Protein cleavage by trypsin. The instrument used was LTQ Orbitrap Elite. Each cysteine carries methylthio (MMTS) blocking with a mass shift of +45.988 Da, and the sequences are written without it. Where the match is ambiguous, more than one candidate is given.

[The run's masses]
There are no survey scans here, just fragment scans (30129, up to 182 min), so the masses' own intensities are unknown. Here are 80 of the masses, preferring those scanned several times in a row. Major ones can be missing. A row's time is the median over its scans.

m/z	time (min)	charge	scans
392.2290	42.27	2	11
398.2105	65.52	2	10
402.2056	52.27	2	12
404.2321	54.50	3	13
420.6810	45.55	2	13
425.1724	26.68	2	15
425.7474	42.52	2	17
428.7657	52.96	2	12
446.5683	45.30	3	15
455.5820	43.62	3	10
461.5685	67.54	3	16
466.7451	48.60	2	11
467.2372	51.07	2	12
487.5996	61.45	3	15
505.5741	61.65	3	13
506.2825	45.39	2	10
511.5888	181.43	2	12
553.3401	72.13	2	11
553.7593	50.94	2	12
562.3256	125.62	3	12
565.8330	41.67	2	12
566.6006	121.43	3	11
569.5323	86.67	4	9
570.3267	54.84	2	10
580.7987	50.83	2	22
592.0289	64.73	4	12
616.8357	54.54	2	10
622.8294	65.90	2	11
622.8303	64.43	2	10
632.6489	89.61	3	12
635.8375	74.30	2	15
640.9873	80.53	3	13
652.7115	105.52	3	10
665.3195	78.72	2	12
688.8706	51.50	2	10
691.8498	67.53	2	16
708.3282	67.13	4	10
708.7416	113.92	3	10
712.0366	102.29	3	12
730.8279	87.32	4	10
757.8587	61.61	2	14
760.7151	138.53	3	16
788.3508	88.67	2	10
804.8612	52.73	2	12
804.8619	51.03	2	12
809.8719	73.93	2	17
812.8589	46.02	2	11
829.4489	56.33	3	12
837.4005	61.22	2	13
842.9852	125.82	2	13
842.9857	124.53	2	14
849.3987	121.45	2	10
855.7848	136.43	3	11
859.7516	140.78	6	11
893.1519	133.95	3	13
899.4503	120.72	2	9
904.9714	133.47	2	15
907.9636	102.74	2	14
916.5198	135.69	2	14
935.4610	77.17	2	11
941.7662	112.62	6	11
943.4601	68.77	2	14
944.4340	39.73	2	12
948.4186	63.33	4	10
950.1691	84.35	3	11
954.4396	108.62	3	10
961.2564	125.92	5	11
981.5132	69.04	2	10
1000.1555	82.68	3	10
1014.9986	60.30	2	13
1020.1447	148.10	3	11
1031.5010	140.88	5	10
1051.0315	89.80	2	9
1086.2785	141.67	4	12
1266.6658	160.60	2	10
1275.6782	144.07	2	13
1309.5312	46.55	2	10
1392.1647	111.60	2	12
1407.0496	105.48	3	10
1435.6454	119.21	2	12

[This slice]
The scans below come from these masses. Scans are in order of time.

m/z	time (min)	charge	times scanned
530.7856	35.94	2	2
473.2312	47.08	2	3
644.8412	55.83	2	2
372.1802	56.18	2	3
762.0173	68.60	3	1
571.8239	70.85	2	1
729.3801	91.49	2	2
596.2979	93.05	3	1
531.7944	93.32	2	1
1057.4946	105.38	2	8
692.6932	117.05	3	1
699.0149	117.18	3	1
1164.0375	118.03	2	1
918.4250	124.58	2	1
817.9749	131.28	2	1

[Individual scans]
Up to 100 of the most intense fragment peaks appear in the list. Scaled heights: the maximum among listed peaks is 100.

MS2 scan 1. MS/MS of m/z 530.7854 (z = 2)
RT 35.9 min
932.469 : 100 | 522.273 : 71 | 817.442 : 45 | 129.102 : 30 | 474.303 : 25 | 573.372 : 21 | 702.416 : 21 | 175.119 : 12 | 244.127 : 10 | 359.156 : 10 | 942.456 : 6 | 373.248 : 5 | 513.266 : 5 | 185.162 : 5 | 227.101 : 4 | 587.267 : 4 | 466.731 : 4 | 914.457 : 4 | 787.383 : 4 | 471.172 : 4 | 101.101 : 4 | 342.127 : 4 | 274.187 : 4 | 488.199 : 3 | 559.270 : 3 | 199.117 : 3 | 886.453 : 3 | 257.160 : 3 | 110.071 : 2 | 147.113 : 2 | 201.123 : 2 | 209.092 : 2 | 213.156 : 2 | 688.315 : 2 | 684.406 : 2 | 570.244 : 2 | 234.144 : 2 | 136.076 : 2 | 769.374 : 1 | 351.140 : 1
Interpreted peaks: 175.119 (y1) | 274.187 (y2) | 474.303 (y4) | 573.372 (y5) | 702.416 (y6) | 817.442 (y7) | 932.469 (y8) | 244.127 (b2) | 359.156 (b3) | 488.199 (b4) | 587.267 (b5) | 688.315 (b6) | 787.383 (b7) | 886.453 (b8) | 257.160 (y2-NH3) | 684.406 (y6-H2O) | 914.457 (y8-H2O) | 227.101 (b2-NH3) | 342.127 (b3-NH3) | 471.172 (b4-NH3) | 570.244 (b5-NH3) | 769.374 (b7-H2O) | 559.270 (a5) | 522.273 (prec-NH3²⁺) | 201.123 (internal VT)
Peptide: KDDEVTVVR
Probability correct: 99%
Not ruled out: -

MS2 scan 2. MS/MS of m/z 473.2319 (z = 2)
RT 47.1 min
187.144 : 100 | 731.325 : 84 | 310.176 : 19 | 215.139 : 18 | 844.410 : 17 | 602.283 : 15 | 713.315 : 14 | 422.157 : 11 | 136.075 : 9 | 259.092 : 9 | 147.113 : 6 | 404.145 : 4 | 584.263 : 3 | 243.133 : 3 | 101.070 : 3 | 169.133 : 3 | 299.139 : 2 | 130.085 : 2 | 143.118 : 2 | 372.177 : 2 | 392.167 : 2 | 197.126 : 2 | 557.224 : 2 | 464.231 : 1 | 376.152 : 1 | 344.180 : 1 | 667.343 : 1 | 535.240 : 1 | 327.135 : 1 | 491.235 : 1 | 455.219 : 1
Interpreted peaks: 147.113 (y1) | 310.176 (y2) | 602.283 (y4) | 731.325 (y5) | 844.410 (y6) | 215.139 (b2) | 344.180 (b3) | 130.085 (y1-NH3) | 713.315 (y5-H2O) | 197.126 (b2-H2O) | 187.144 (a2) | 464.231 (prec-H2O²⁺) | 243.133 (internal LE) | 259.092 (internal EE) | 299.139 (internal YY-CO) | 327.135 (internal YY) | 372.177 (internal LEE) | 404.145 (internal EEY-H2O) | 422.157 (internal EEY) | 535.240 (internal LEEY) | 136.075 (imm. Y)
Peptide: TLEEYYK
Probability correct: 99%
Not ruled out: -

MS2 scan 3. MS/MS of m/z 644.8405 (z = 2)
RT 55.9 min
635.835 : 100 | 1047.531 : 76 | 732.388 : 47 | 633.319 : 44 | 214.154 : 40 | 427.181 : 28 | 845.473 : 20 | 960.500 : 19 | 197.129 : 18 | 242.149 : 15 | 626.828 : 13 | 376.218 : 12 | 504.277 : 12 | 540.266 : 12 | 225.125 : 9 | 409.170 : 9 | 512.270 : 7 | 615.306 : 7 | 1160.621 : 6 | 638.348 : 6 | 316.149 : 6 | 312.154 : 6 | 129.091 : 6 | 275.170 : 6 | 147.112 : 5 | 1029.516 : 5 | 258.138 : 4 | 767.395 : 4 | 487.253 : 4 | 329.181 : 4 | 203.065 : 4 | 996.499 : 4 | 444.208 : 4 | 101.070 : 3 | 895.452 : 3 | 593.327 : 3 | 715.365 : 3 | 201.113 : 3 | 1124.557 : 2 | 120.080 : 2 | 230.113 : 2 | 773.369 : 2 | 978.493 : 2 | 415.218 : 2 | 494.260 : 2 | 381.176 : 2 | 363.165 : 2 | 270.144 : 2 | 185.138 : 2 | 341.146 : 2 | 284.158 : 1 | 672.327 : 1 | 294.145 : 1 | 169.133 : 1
Interpreted peaks: 147.112 (y1) | 275.170 (y2) | 376.218 (y3) | 504.277 (y4) | 633.319 (y5) | 732.388 (y6) | 845.473 (y7) | 960.500 (y8) | 1047.531 (y9) | 1160.621 (y10) | 242.149 (b2) | 329.181 (b3) | 444.208 (b4) | 487.253 (y4-NH3) | 615.306 (y5-H2O) | 715.365 (y6-NH3) | 1029.516 (y9-H2O) | 225.125 (b2-NH3) | 312.154 (b3-NH3) | 427.181 (b4-NH3) | 540.266 (b5-NH3) | 638.348 (b6-H2O) | 767.395 (b7-H2O) | 895.452 (b8-H2O) | 996.499 (b9-H2O) | 1124.557 (b10-H2O) | 101.070 (a1) | 214.154 (a2) | 635.835 (prec-H2O²⁺) | 203.065 (internal SD) | 230.113 (internal QT) | 316.149 (internal LSD) | 415.218 (internal SDLV)
Peptide: QLSDLVEQTQK
Probability correct: 99%
Not ruled out: -

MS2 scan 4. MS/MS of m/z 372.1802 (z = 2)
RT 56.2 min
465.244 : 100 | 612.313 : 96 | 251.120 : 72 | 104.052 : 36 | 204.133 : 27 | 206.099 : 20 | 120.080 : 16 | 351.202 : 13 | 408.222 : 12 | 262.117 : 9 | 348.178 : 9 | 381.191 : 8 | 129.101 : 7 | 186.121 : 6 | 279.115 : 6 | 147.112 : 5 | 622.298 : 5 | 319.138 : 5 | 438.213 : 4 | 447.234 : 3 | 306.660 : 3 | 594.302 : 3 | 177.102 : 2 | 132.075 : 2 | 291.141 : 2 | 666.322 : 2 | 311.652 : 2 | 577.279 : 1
Interpreted peaks: 147.112 (y1) | 204.133 (y2) | 351.202 (y3) | 408.222 (y4) | 465.244 (y5) | 612.313 (y6) | 306.660 (y6²⁺) | 279.115 (b2) | 129.101 (y1-H2O) | 186.121 (y2-H2O) | 251.120 (a2) | 262.117 (internal FGG) | 319.138 (internal GGFG) | 104.052 (imm. M) | 120.080 (imm. F)
Peptide: MFGGFGK
Probability correct: 99%
Not ruled out: -

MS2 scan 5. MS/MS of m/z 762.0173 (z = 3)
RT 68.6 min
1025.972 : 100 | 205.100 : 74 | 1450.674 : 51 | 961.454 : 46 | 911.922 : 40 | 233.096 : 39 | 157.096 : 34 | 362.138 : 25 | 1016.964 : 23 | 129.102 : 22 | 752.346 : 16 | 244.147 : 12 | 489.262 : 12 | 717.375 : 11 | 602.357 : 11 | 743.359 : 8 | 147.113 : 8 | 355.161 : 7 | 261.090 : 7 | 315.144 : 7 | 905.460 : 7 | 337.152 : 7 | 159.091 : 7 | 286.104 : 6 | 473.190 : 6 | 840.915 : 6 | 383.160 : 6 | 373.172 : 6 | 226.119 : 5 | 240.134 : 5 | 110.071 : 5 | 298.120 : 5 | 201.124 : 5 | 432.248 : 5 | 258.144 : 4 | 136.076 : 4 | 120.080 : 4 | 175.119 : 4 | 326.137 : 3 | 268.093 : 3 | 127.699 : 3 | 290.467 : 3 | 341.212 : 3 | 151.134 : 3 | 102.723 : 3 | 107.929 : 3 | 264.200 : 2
Interpreted peaks: 147.113 (y1) | 432.248 (y4) | 489.262 (y5) | 602.357 (y6) | 717.375 (y7) | 1450.674 (y13) | 911.922 (y16²⁺) | 961.454 (y17²⁺) | 1025.972 (y18²⁺) | 233.096 (b2) | 362.138 (b3) | 129.102 (y1-H2O) | 1016.964 (y18-H2O²⁺) | 205.100 (a2) | 226.119 (internal PQ) | 240.134 (internal EK-H2O) | 258.144 (internal EK) | 261.090 (internal ME) | 337.152 (internal PQE-H2O) | 355.161 (internal PQE) | 373.172 (internal DEK) | 473.190 (internal EVDE) | 136.076 (imm. Y)
Peptide: TMEVDEKPQEDYTDIGGLDK isolated at M+1
Probability correct: 90%
Not ruled out: -

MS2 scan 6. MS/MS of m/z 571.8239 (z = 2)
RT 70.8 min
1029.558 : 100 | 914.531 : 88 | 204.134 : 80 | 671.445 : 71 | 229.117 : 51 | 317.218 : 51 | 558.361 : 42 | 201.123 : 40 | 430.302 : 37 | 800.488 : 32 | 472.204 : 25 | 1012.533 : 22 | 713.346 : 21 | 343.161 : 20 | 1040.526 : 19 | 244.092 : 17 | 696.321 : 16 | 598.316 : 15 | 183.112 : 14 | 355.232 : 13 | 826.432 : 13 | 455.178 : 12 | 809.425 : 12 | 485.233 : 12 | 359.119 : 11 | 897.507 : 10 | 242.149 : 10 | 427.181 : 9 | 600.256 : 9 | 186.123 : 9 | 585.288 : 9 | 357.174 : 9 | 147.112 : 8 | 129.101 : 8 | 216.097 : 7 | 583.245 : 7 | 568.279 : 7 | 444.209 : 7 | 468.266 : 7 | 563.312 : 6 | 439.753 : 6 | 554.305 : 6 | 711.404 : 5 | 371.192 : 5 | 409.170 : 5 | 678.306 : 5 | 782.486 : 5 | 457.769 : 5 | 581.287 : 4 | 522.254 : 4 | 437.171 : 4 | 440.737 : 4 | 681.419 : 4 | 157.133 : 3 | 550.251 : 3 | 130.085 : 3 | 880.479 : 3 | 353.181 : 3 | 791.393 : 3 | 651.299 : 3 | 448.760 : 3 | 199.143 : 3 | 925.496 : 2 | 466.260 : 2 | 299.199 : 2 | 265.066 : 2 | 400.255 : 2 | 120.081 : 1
Interpreted peaks: 147.112 (y1) | 204.134 (y2) | 317.218 (y3) | 430.302 (y4) | 558.361 (y5) | 671.445 (y6) | 800.488 (y7) | 914.531 (y8) | 457.769 (y8²⁺) | 1029.558 (y9) | 229.117 (b2) | 343.161 (b3) | 472.204 (b4) | 585.288 (b5) | 713.346 (b6) | 826.432 (b7) | 129.101 (y1-H2O) | 130.085 (y1-NH3) | 186.123 (y2-H2O) | 897.507 (y8-NH3) | 448.760 (y8-H2O²⁺) | 1012.533 (y9-NH3) | 455.178 (b4-NH3) | 696.321 (b6-NH3) | 201.123 (a2) | 444.209 (a4) | 563.312 (prec-NH3²⁺) | 216.097 (internal NE-CO) | 242.149 (internal LQ) | 244.092 (internal NE) | 353.181 (internal ELQ-H2O) | 355.232 (internal LQI) | 357.174 (internal NEL) | 359.119 (internal DNE) | 371.192 (internal ELQ) | 485.233 (internal NELQ)
Peptide: LDNELQIIGK
Probability correct: 99%
Not ruled out: -

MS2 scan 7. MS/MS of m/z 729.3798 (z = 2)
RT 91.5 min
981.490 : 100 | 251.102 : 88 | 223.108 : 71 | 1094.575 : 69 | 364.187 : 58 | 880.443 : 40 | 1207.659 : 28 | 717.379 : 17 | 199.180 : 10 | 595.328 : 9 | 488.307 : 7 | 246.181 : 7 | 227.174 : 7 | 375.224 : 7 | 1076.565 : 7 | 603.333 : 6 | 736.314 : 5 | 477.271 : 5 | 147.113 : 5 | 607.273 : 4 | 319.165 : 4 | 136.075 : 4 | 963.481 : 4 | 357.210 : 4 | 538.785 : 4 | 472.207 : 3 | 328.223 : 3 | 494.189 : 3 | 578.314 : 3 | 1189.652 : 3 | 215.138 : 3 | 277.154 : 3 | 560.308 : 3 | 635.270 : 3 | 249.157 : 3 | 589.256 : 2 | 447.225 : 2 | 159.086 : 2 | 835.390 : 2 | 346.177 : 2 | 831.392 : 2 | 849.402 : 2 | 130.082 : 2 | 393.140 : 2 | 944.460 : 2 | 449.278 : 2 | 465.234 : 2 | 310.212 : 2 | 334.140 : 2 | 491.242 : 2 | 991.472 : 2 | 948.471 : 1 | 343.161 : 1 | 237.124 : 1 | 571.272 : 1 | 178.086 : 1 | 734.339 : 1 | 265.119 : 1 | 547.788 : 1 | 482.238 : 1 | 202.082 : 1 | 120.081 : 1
Interpreted peaks: 147.113 (y1) | 375.224 (y3) | 981.490 (y9) | 1094.575 (y10) | 547.788 (y10²⁺) | 1207.659 (y11) | 251.102 (b2) | 364.187 (b3) | 477.271 (b4) | 357.210 (y3-H2O) | 963.481 (y9-H2O) | 482.238 (y9-H2O²⁺) | 1076.565 (y10-H2O) | 538.785 (y10-H2O²⁺) | 1189.652 (y11-H2O) | 595.328 (y11-H2O²⁺) | 346.177 (b3-H2O) | 223.108 (a2) | 449.278 (a4) | 199.180 (internal II-CO) | 227.174 (internal II) | 277.154 (internal YI) | 136.075 (imm. Y)
Peptide: SYIIALSGYDDLK
Probability correct: 85%
Not ruled out: -

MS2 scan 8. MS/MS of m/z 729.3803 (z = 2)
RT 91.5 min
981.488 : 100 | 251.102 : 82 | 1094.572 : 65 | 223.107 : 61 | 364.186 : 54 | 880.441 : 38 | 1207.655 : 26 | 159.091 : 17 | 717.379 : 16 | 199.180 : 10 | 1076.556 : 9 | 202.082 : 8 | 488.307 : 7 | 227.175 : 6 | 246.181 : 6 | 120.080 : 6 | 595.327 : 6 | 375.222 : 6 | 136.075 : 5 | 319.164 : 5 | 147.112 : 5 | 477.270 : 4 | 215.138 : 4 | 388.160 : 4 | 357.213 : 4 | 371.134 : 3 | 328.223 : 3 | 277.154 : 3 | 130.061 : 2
Same precursor as scan 7 and at about the same time. The peaks in common include that scan's b2, b3, b4, y1, y3, y9, y10 and y11.
Interpreted peaks: 147.112 (y1) | 375.222 (y3) | 981.488 (y9) | 1094.572 (y10) | 1207.655 (y11) | 251.102 (b2) | 364.186 (b3) | 477.270 (b4) | 357.213 (y3-H2O) | 1076.556 (y10-H2O) | 595.327 (y11-H2O²⁺) | 223.107 (a2) | 199.180 (internal II-CO) | 227.175 (internal II) | 277.154 (internal YI) | 136.075 (imm. Y)
Peptide: SYIIALSGYDDLK
Probability correct: 90%
Not ruled out: -

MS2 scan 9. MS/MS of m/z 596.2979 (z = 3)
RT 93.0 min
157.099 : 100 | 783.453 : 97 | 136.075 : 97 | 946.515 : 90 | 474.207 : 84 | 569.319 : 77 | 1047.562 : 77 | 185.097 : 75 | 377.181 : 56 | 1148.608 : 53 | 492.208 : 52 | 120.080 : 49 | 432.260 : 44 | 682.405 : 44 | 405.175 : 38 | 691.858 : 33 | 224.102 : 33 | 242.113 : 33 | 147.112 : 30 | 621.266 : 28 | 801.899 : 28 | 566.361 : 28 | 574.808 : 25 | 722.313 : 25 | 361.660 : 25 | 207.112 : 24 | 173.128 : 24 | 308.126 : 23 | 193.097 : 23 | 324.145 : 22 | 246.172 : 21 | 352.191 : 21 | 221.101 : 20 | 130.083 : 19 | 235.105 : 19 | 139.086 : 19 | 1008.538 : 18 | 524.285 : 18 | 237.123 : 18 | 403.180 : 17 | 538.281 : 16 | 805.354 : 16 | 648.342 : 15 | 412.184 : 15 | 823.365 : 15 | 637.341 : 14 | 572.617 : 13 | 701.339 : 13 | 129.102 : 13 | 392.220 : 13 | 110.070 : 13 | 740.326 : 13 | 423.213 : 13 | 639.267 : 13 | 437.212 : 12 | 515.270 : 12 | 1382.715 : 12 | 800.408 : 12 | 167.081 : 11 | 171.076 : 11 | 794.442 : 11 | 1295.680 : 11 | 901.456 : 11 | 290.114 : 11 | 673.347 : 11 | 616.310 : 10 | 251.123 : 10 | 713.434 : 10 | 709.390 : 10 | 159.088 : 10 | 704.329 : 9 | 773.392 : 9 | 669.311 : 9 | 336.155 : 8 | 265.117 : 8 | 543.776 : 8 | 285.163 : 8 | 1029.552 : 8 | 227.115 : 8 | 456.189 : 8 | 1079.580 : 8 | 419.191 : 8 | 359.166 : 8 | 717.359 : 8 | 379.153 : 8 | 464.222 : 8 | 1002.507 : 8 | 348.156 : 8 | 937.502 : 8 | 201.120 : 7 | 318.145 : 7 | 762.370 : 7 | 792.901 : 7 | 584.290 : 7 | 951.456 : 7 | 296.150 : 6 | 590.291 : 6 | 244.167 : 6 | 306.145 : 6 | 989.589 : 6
Interpreted peaks: 147.112 (y1) | 432.260 (y3) | 569.319 (y4) | 285.163 (y4²⁺) | 129.102 (y1-H2O) | 669.311 (b12-NH3²⁺) | 590.291 (prec-NH3³⁺) | 110.070 (imm. H) | 120.080 (imm. F)
Peptide: ASGFTFTNFLMHWVK isolated at M+1
Probability correct: 50%
Not ruled out: -

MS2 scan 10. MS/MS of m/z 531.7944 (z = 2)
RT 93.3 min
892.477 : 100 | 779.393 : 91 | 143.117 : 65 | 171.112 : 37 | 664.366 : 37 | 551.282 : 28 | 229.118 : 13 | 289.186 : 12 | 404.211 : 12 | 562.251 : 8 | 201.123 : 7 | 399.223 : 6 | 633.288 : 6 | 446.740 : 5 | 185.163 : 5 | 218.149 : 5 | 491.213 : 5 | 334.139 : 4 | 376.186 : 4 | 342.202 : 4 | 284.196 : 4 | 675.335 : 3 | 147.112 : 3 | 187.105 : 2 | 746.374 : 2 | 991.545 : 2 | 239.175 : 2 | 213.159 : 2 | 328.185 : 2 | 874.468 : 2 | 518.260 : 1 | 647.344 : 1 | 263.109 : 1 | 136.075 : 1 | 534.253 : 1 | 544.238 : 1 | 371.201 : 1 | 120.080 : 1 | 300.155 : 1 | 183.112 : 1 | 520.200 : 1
Interpreted peaks: 147.112 (y1) | 218.149 (y2) | 289.186 (y3) | 404.211 (y4) | 551.282 (y5) | 664.366 (y6) | 779.393 (y7) | 892.477 (y8) | 446.740 (y8²⁺) | 991.545 (y9) | 171.112 (b2) | 284.196 (b3) | 399.223 (b4) | 201.123 (y2-NH3) | 534.253 (y5-NH3) | 647.344 (y6-NH3) | 874.468 (y8-H2O) | 143.117 (a2) | 185.163 (internal VI-CO) | 213.159 (internal VI) | 229.118 (internal ID) | 328.185 (internal VID) | 334.139 (internal FDA) | 342.202 (internal IDI) | 376.186 (internal DIF) | 491.213 (internal DIFD) | 120.080 (imm. F)
Peptide: AVIDIFDAAK
Probability correct: 99%
Not ruled out: -

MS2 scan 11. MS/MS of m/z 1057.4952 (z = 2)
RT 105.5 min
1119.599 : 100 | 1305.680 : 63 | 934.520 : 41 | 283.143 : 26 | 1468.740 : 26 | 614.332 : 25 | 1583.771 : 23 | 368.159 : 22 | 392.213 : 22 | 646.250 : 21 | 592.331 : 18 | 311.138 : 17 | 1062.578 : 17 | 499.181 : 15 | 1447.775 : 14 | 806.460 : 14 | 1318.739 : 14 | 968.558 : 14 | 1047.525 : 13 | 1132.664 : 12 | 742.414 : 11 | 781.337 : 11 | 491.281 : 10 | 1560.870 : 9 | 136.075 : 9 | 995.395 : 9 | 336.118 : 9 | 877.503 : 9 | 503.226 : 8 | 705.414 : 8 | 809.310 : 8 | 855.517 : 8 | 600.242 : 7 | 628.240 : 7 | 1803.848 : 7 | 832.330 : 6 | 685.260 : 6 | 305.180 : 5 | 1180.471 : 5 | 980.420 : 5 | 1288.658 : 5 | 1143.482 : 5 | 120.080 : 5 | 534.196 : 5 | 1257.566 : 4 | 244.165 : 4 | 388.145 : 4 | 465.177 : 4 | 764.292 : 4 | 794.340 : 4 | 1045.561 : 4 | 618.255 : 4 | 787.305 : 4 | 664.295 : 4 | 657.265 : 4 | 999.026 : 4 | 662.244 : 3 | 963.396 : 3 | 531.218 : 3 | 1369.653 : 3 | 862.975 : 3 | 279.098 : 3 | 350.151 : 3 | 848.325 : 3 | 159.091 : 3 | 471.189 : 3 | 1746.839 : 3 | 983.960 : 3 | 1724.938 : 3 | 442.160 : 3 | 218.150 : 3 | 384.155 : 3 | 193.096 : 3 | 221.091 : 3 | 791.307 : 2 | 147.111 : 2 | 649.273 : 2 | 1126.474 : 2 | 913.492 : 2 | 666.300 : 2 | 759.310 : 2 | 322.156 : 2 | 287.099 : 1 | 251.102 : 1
Interpreted peaks: none
Peptide: unidentified

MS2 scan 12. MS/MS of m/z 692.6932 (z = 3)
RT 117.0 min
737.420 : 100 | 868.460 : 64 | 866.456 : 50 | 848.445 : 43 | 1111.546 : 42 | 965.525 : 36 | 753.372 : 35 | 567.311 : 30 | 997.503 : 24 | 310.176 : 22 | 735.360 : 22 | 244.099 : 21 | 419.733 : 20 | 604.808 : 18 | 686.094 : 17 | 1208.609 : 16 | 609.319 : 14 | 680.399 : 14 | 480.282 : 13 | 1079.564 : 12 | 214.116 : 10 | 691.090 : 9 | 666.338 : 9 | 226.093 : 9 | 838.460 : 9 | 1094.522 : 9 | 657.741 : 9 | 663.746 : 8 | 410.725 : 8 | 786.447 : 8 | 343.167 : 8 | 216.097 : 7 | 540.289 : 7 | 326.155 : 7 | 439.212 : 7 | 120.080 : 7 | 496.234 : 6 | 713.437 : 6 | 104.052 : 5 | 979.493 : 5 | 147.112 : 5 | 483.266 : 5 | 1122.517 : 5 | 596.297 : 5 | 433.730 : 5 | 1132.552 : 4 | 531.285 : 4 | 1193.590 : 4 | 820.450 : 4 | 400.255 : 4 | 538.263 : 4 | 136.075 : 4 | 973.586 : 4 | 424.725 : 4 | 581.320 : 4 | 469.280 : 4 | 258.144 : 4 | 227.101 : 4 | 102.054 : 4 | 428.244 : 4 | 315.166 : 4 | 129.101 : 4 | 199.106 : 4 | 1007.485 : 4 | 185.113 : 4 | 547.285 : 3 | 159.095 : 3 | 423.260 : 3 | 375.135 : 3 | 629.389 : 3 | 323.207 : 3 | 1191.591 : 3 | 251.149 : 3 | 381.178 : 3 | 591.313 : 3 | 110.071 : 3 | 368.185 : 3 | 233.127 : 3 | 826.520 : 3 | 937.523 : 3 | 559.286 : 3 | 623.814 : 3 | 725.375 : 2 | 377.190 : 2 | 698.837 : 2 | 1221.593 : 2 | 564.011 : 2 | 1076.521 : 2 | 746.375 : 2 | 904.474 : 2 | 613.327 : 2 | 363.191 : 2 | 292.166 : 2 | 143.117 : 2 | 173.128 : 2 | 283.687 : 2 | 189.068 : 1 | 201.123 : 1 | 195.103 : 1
Interpreted peaks: 147.112 (y1) | 310.176 (y2) | 423.260 (y3) | 480.282 (y4) | 567.311 (y5) | 680.399 (y6) | 737.420 (y7) | 868.460 (y8) | 997.503 (y9) | 1111.546 (y10) | 189.068 (b2) | 439.212 (b4) | 496.234 (b5) | 609.319 (b6) | 666.338 (b7) | 753.372 (b8) | 377.190 (b8²⁺) | 866.456 (b9) | 433.730 (b9²⁺) | 965.525 (b10) | 483.266 (b10²⁺) | 1079.564 (b11) | 540.289 (b11²⁺) | 1208.609 (b12) | 604.808 (b12²⁺) | 698.837 (b14²⁺) | 129.101 (y1-H2O) | 292.166 (y2-H2O) | 979.493 (y9-H2O) | 1094.522 (y10-NH3) | 1193.590 (y11-NH3) | 725.375 (y14-H2O²⁺) | 591.313 (b6-H2O) | 735.360 (b8-H2O) | 368.185 (b8-H2O²⁺) | 848.445 (b9-H2O) | 424.725 (b9-H2O²⁺) | 531.285 (b11-H2O²⁺) | 1191.591 (b12-NH3) | 596.297 (b12-NH3²⁺) | 746.375 (b15-H2O²⁺) | 581.320 (a6) | 838.460 (a9) | 937.523 (a10) | 173.128 (internal SI-CO) | 201.123 (internal SI) | 251.149 (internal IH) | 258.144 (internal IGS) | 315.166 (internal GIGS) | 375.135 (internal NEM) | 102.054 (imm. E) | 104.052 (imm. M) | 110.071 (imm. H) | 136.075 (imm. Y)
Peptide: GMIHGIGSIVNEMGLSGIYK
Probability correct: 99%
Not ruled out: -

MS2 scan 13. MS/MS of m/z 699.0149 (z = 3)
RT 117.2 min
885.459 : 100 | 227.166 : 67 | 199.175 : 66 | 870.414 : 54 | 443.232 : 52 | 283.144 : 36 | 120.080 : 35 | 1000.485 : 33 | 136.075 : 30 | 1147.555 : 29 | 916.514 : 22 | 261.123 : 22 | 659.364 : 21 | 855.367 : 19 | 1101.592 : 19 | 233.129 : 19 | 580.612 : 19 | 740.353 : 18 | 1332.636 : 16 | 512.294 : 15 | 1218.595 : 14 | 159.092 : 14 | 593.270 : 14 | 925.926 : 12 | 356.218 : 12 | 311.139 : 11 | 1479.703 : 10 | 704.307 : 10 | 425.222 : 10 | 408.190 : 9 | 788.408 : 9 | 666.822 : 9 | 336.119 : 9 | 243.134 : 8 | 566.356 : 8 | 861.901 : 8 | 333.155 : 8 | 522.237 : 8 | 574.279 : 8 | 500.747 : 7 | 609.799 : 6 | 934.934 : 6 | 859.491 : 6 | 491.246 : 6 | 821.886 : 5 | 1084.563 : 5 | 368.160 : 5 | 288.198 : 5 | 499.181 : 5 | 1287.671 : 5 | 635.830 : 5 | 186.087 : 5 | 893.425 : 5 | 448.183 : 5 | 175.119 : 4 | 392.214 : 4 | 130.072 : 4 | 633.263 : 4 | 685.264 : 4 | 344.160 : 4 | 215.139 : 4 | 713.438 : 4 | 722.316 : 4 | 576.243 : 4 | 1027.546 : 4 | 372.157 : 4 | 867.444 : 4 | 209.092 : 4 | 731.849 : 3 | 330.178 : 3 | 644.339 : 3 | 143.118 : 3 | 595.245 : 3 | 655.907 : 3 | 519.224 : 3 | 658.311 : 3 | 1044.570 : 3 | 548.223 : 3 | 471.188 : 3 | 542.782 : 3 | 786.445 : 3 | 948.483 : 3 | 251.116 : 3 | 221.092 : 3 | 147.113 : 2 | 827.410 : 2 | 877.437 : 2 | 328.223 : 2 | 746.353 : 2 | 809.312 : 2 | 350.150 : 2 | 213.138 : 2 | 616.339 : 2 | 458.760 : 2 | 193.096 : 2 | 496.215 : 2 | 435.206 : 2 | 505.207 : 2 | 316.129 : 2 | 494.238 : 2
Interpreted peaks: 175.119 (y1) | 512.294 (y4) | 659.364 (y5) | 788.408 (y6) | 885.459 (y7) | 443.232 (y7²⁺) | 1000.485 (y8) | 500.747 (y8²⁺) | 1147.555 (y9) | 574.279 (y9²⁺) | 1218.595 (y10) | 609.799 (y10²⁺) | 1332.636 (y11) | 666.822 (y11²⁺) | 1479.703 (y12) | 740.353 (y12²⁺) | 821.886 (y13²⁺) | 870.414 (y14²⁺) | 580.612 (y14³⁺) | 934.934 (y15²⁺) | 356.218 (b3) | 616.339 (b5) | 948.483 (b8) | 867.444 (y7-H2O) | 658.311 (y11-NH3²⁺) | 731.849 (y12-NH3²⁺) | 861.901 (y14-NH3²⁺) | 925.926 (y15-H2O²⁺) | 328.223 (a3) | 186.087 (internal NA) | 215.139 (internal LE-CO) | 233.129 (internal PY-CO) | 243.134 (internal LE) | 261.123 (internal PY) | 283.144 (internal YF-CO) | 311.139 (internal YF) | 333.155 (internal FNA) | 408.190 (internal PYF) | 448.183 (internal NAFD) | 496.215 (internal YFNA) | 522.237 (internal PYFN) | 593.270 (internal PYFNA) | 120.080 (imm. F) | 136.075 (imm. Y)
Peptide: ILEPYFNAFDPEFSHLR
Probability correct: 99%
Not ruled out: -

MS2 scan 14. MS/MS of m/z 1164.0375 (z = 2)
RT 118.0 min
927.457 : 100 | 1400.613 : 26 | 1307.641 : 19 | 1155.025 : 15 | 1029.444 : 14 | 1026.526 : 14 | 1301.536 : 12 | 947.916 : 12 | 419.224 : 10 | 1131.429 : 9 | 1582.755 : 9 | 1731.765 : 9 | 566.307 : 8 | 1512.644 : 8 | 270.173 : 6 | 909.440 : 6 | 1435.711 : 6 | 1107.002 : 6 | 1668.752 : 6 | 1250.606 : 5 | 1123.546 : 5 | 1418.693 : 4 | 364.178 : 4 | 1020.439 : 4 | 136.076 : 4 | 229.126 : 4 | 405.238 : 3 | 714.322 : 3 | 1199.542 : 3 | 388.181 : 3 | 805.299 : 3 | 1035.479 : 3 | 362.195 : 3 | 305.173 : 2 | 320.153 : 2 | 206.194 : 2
Interpreted peaks: 419.224 (y5) | 927.457 (y9) | 1026.526 (y10) | 1250.606 (y12) | 1307.641 (y13) | 1435.711 (y14) | 1582.755 (y15) | 1731.765 (y16) | 947.916 (y17²⁺) | 1029.444 (y18²⁺) | 1020.439 (b8) | 1301.536 (b11) | 1400.613 (b12) | 909.440 (y9-H2O) | 1418.693 (y14-NH3) | 1155.025 (prec-H2O²⁺) | 136.076 (imm. Y)
Peptide: LGVYYCFQGSHVPYTFGGGTK
Probability correct: 99%
Not ruled out: -

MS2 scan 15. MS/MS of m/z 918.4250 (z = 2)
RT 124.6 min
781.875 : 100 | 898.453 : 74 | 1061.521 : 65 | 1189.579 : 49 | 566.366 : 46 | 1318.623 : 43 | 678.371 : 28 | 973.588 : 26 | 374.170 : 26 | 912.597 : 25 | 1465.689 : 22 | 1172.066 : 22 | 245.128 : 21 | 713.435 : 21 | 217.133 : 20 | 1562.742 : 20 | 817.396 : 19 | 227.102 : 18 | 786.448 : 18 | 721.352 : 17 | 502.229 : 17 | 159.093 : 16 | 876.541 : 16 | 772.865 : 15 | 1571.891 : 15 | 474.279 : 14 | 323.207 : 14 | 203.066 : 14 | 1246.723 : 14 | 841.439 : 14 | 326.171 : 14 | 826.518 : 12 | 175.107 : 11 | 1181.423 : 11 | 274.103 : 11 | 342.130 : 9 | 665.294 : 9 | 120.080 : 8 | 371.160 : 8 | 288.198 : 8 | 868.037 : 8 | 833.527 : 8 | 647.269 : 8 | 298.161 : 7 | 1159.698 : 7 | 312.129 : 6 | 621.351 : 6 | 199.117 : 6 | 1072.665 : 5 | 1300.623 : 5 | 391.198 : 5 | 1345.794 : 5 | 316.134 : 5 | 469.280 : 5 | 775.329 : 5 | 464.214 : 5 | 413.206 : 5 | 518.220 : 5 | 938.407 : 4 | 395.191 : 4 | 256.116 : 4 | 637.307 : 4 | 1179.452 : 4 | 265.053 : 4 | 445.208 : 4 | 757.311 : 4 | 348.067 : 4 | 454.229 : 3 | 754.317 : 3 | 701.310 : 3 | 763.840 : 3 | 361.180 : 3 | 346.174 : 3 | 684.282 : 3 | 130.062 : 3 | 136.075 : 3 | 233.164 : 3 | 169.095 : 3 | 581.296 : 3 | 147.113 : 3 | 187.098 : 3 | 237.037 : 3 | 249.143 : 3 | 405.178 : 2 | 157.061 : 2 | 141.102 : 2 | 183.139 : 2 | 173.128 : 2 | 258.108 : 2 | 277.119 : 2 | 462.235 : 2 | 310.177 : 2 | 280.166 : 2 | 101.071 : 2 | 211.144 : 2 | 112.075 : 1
Interpreted peaks: 288.198 (y2) | 474.279 (y3) | 621.351 (y4) | 678.371 (y5) | 841.439 (y6) | 898.453 (y7) | 1061.521 (y8) | 1189.579 (y9) | 1318.623 (y10) | 1465.689 (y11) | 1562.742 (y12) | 781.875 (y12²⁺) | 817.396 (y13²⁺) | 203.066 (b2) | 274.103 (b3) | 371.160 (b4) | 518.220 (b5) | 647.269 (b6) | 775.329 (b7) | 1300.623 (y10-H2O) | 772.865 (y12-H2O²⁺) | 757.311 (b7-H2O) | 141.102 (internal AP-CO) | 169.095 (internal AP) | 217.133 (internal PF-CO) | 245.128 (internal PF) | 258.108 (internal EQ) | 277.119 (internal FE) | 374.170 (internal PFE) | 405.178 (internal FEQ) | 445.208 (internal APFE) | 502.229 (internal PFEQ) | 665.294 (internal PFEQY) | 101.071 (imm. Q) | 120.080 (imm. F) | 136.075 (imm. Y) | 159.093 (imm. W)
Peptide: SDAPFEQYGYGFWLR
Probability correct: 99%
Not ruled out: -

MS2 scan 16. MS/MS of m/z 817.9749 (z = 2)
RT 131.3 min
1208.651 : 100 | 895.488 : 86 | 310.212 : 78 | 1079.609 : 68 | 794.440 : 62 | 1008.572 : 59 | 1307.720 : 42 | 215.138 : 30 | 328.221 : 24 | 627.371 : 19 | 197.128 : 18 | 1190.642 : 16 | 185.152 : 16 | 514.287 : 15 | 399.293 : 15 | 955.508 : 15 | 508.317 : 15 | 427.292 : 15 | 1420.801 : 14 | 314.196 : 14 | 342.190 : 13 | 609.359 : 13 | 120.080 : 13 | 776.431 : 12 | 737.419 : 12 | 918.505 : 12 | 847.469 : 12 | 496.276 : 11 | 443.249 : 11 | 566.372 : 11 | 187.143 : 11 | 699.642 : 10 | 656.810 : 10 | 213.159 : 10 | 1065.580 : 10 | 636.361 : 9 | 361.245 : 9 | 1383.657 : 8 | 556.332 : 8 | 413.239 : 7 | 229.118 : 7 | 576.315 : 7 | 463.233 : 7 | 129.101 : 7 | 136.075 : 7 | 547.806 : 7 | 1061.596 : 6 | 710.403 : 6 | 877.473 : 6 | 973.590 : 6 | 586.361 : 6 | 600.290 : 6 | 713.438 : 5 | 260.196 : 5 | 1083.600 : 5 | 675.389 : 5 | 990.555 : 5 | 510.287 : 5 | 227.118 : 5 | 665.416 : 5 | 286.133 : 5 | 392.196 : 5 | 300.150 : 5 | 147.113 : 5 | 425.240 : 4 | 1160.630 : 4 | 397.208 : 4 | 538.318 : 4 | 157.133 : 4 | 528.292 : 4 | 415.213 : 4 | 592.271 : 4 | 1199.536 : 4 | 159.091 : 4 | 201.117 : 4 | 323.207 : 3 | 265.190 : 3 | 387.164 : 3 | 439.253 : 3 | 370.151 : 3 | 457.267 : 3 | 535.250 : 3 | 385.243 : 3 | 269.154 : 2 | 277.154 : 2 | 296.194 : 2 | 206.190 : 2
Interpreted peaks: 147.113 (y1) | 260.196 (y2) | 361.245 (y3) | 508.317 (y4) | 737.419 (y6) | 794.440 (y7) | 895.488 (y8) | 1008.572 (y9) | 1079.609 (y10) | 1208.651 (y11) | 1307.720 (y12) | 1420.801 (y13) | 215.138 (b2) | 328.221 (b3) | 427.292 (b4) | 556.332 (b5) | 627.371 (b6) | 129.101 (y1-H2O) | 776.431 (y7-H2O) | 877.473 (y8-H2O) | 990.555 (y9-H2O) | 496.276 (y9-NH3²⁺) | 1061.596 (y10-H2O) | 1190.642 (y11-H2O) | 197.128 (b2-H2O) | 310.212 (b3-H2O) | 538.318 (b5-H2O) | 609.359 (b6-H2O) | 187.143 (a2) | 399.293 (a4) | 213.159 (internal LV) | 229.118 (internal VE) | 413.239 (internal LVEA) | 443.249 (internal TLVE) | 120.080 (imm. F)
Peptide: ITLVEALTGTQFTLK
Probability correct: 99%
Not ruled out: -

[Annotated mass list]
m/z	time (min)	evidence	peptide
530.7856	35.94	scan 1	KDDEVTVVR
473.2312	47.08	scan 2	TLEEYYK
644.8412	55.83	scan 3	QLSDLVEQTQK
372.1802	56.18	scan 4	MFGGFGK
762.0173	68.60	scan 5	TMEVDEKPQEDYTDIGGLDK isolated at M+1
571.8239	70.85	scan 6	LDNELQIIGK
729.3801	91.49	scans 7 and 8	SYIIALSGYDDLK
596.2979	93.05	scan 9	ASGFTFTNFLMHWVK isolated at M+1 (only a guess)
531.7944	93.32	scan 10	AVIDIFDAAK
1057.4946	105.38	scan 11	no label
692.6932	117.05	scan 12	GMIHGIGSIVNEMGLSGIYK
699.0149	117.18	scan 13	ILEPYFNAFDPEFSHLR
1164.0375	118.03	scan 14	LGVYYCFQGSHVPYTFGGGTK
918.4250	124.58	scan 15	SDAPFEQYGYGFWLR
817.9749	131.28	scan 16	ITLVEALTGTQFTLK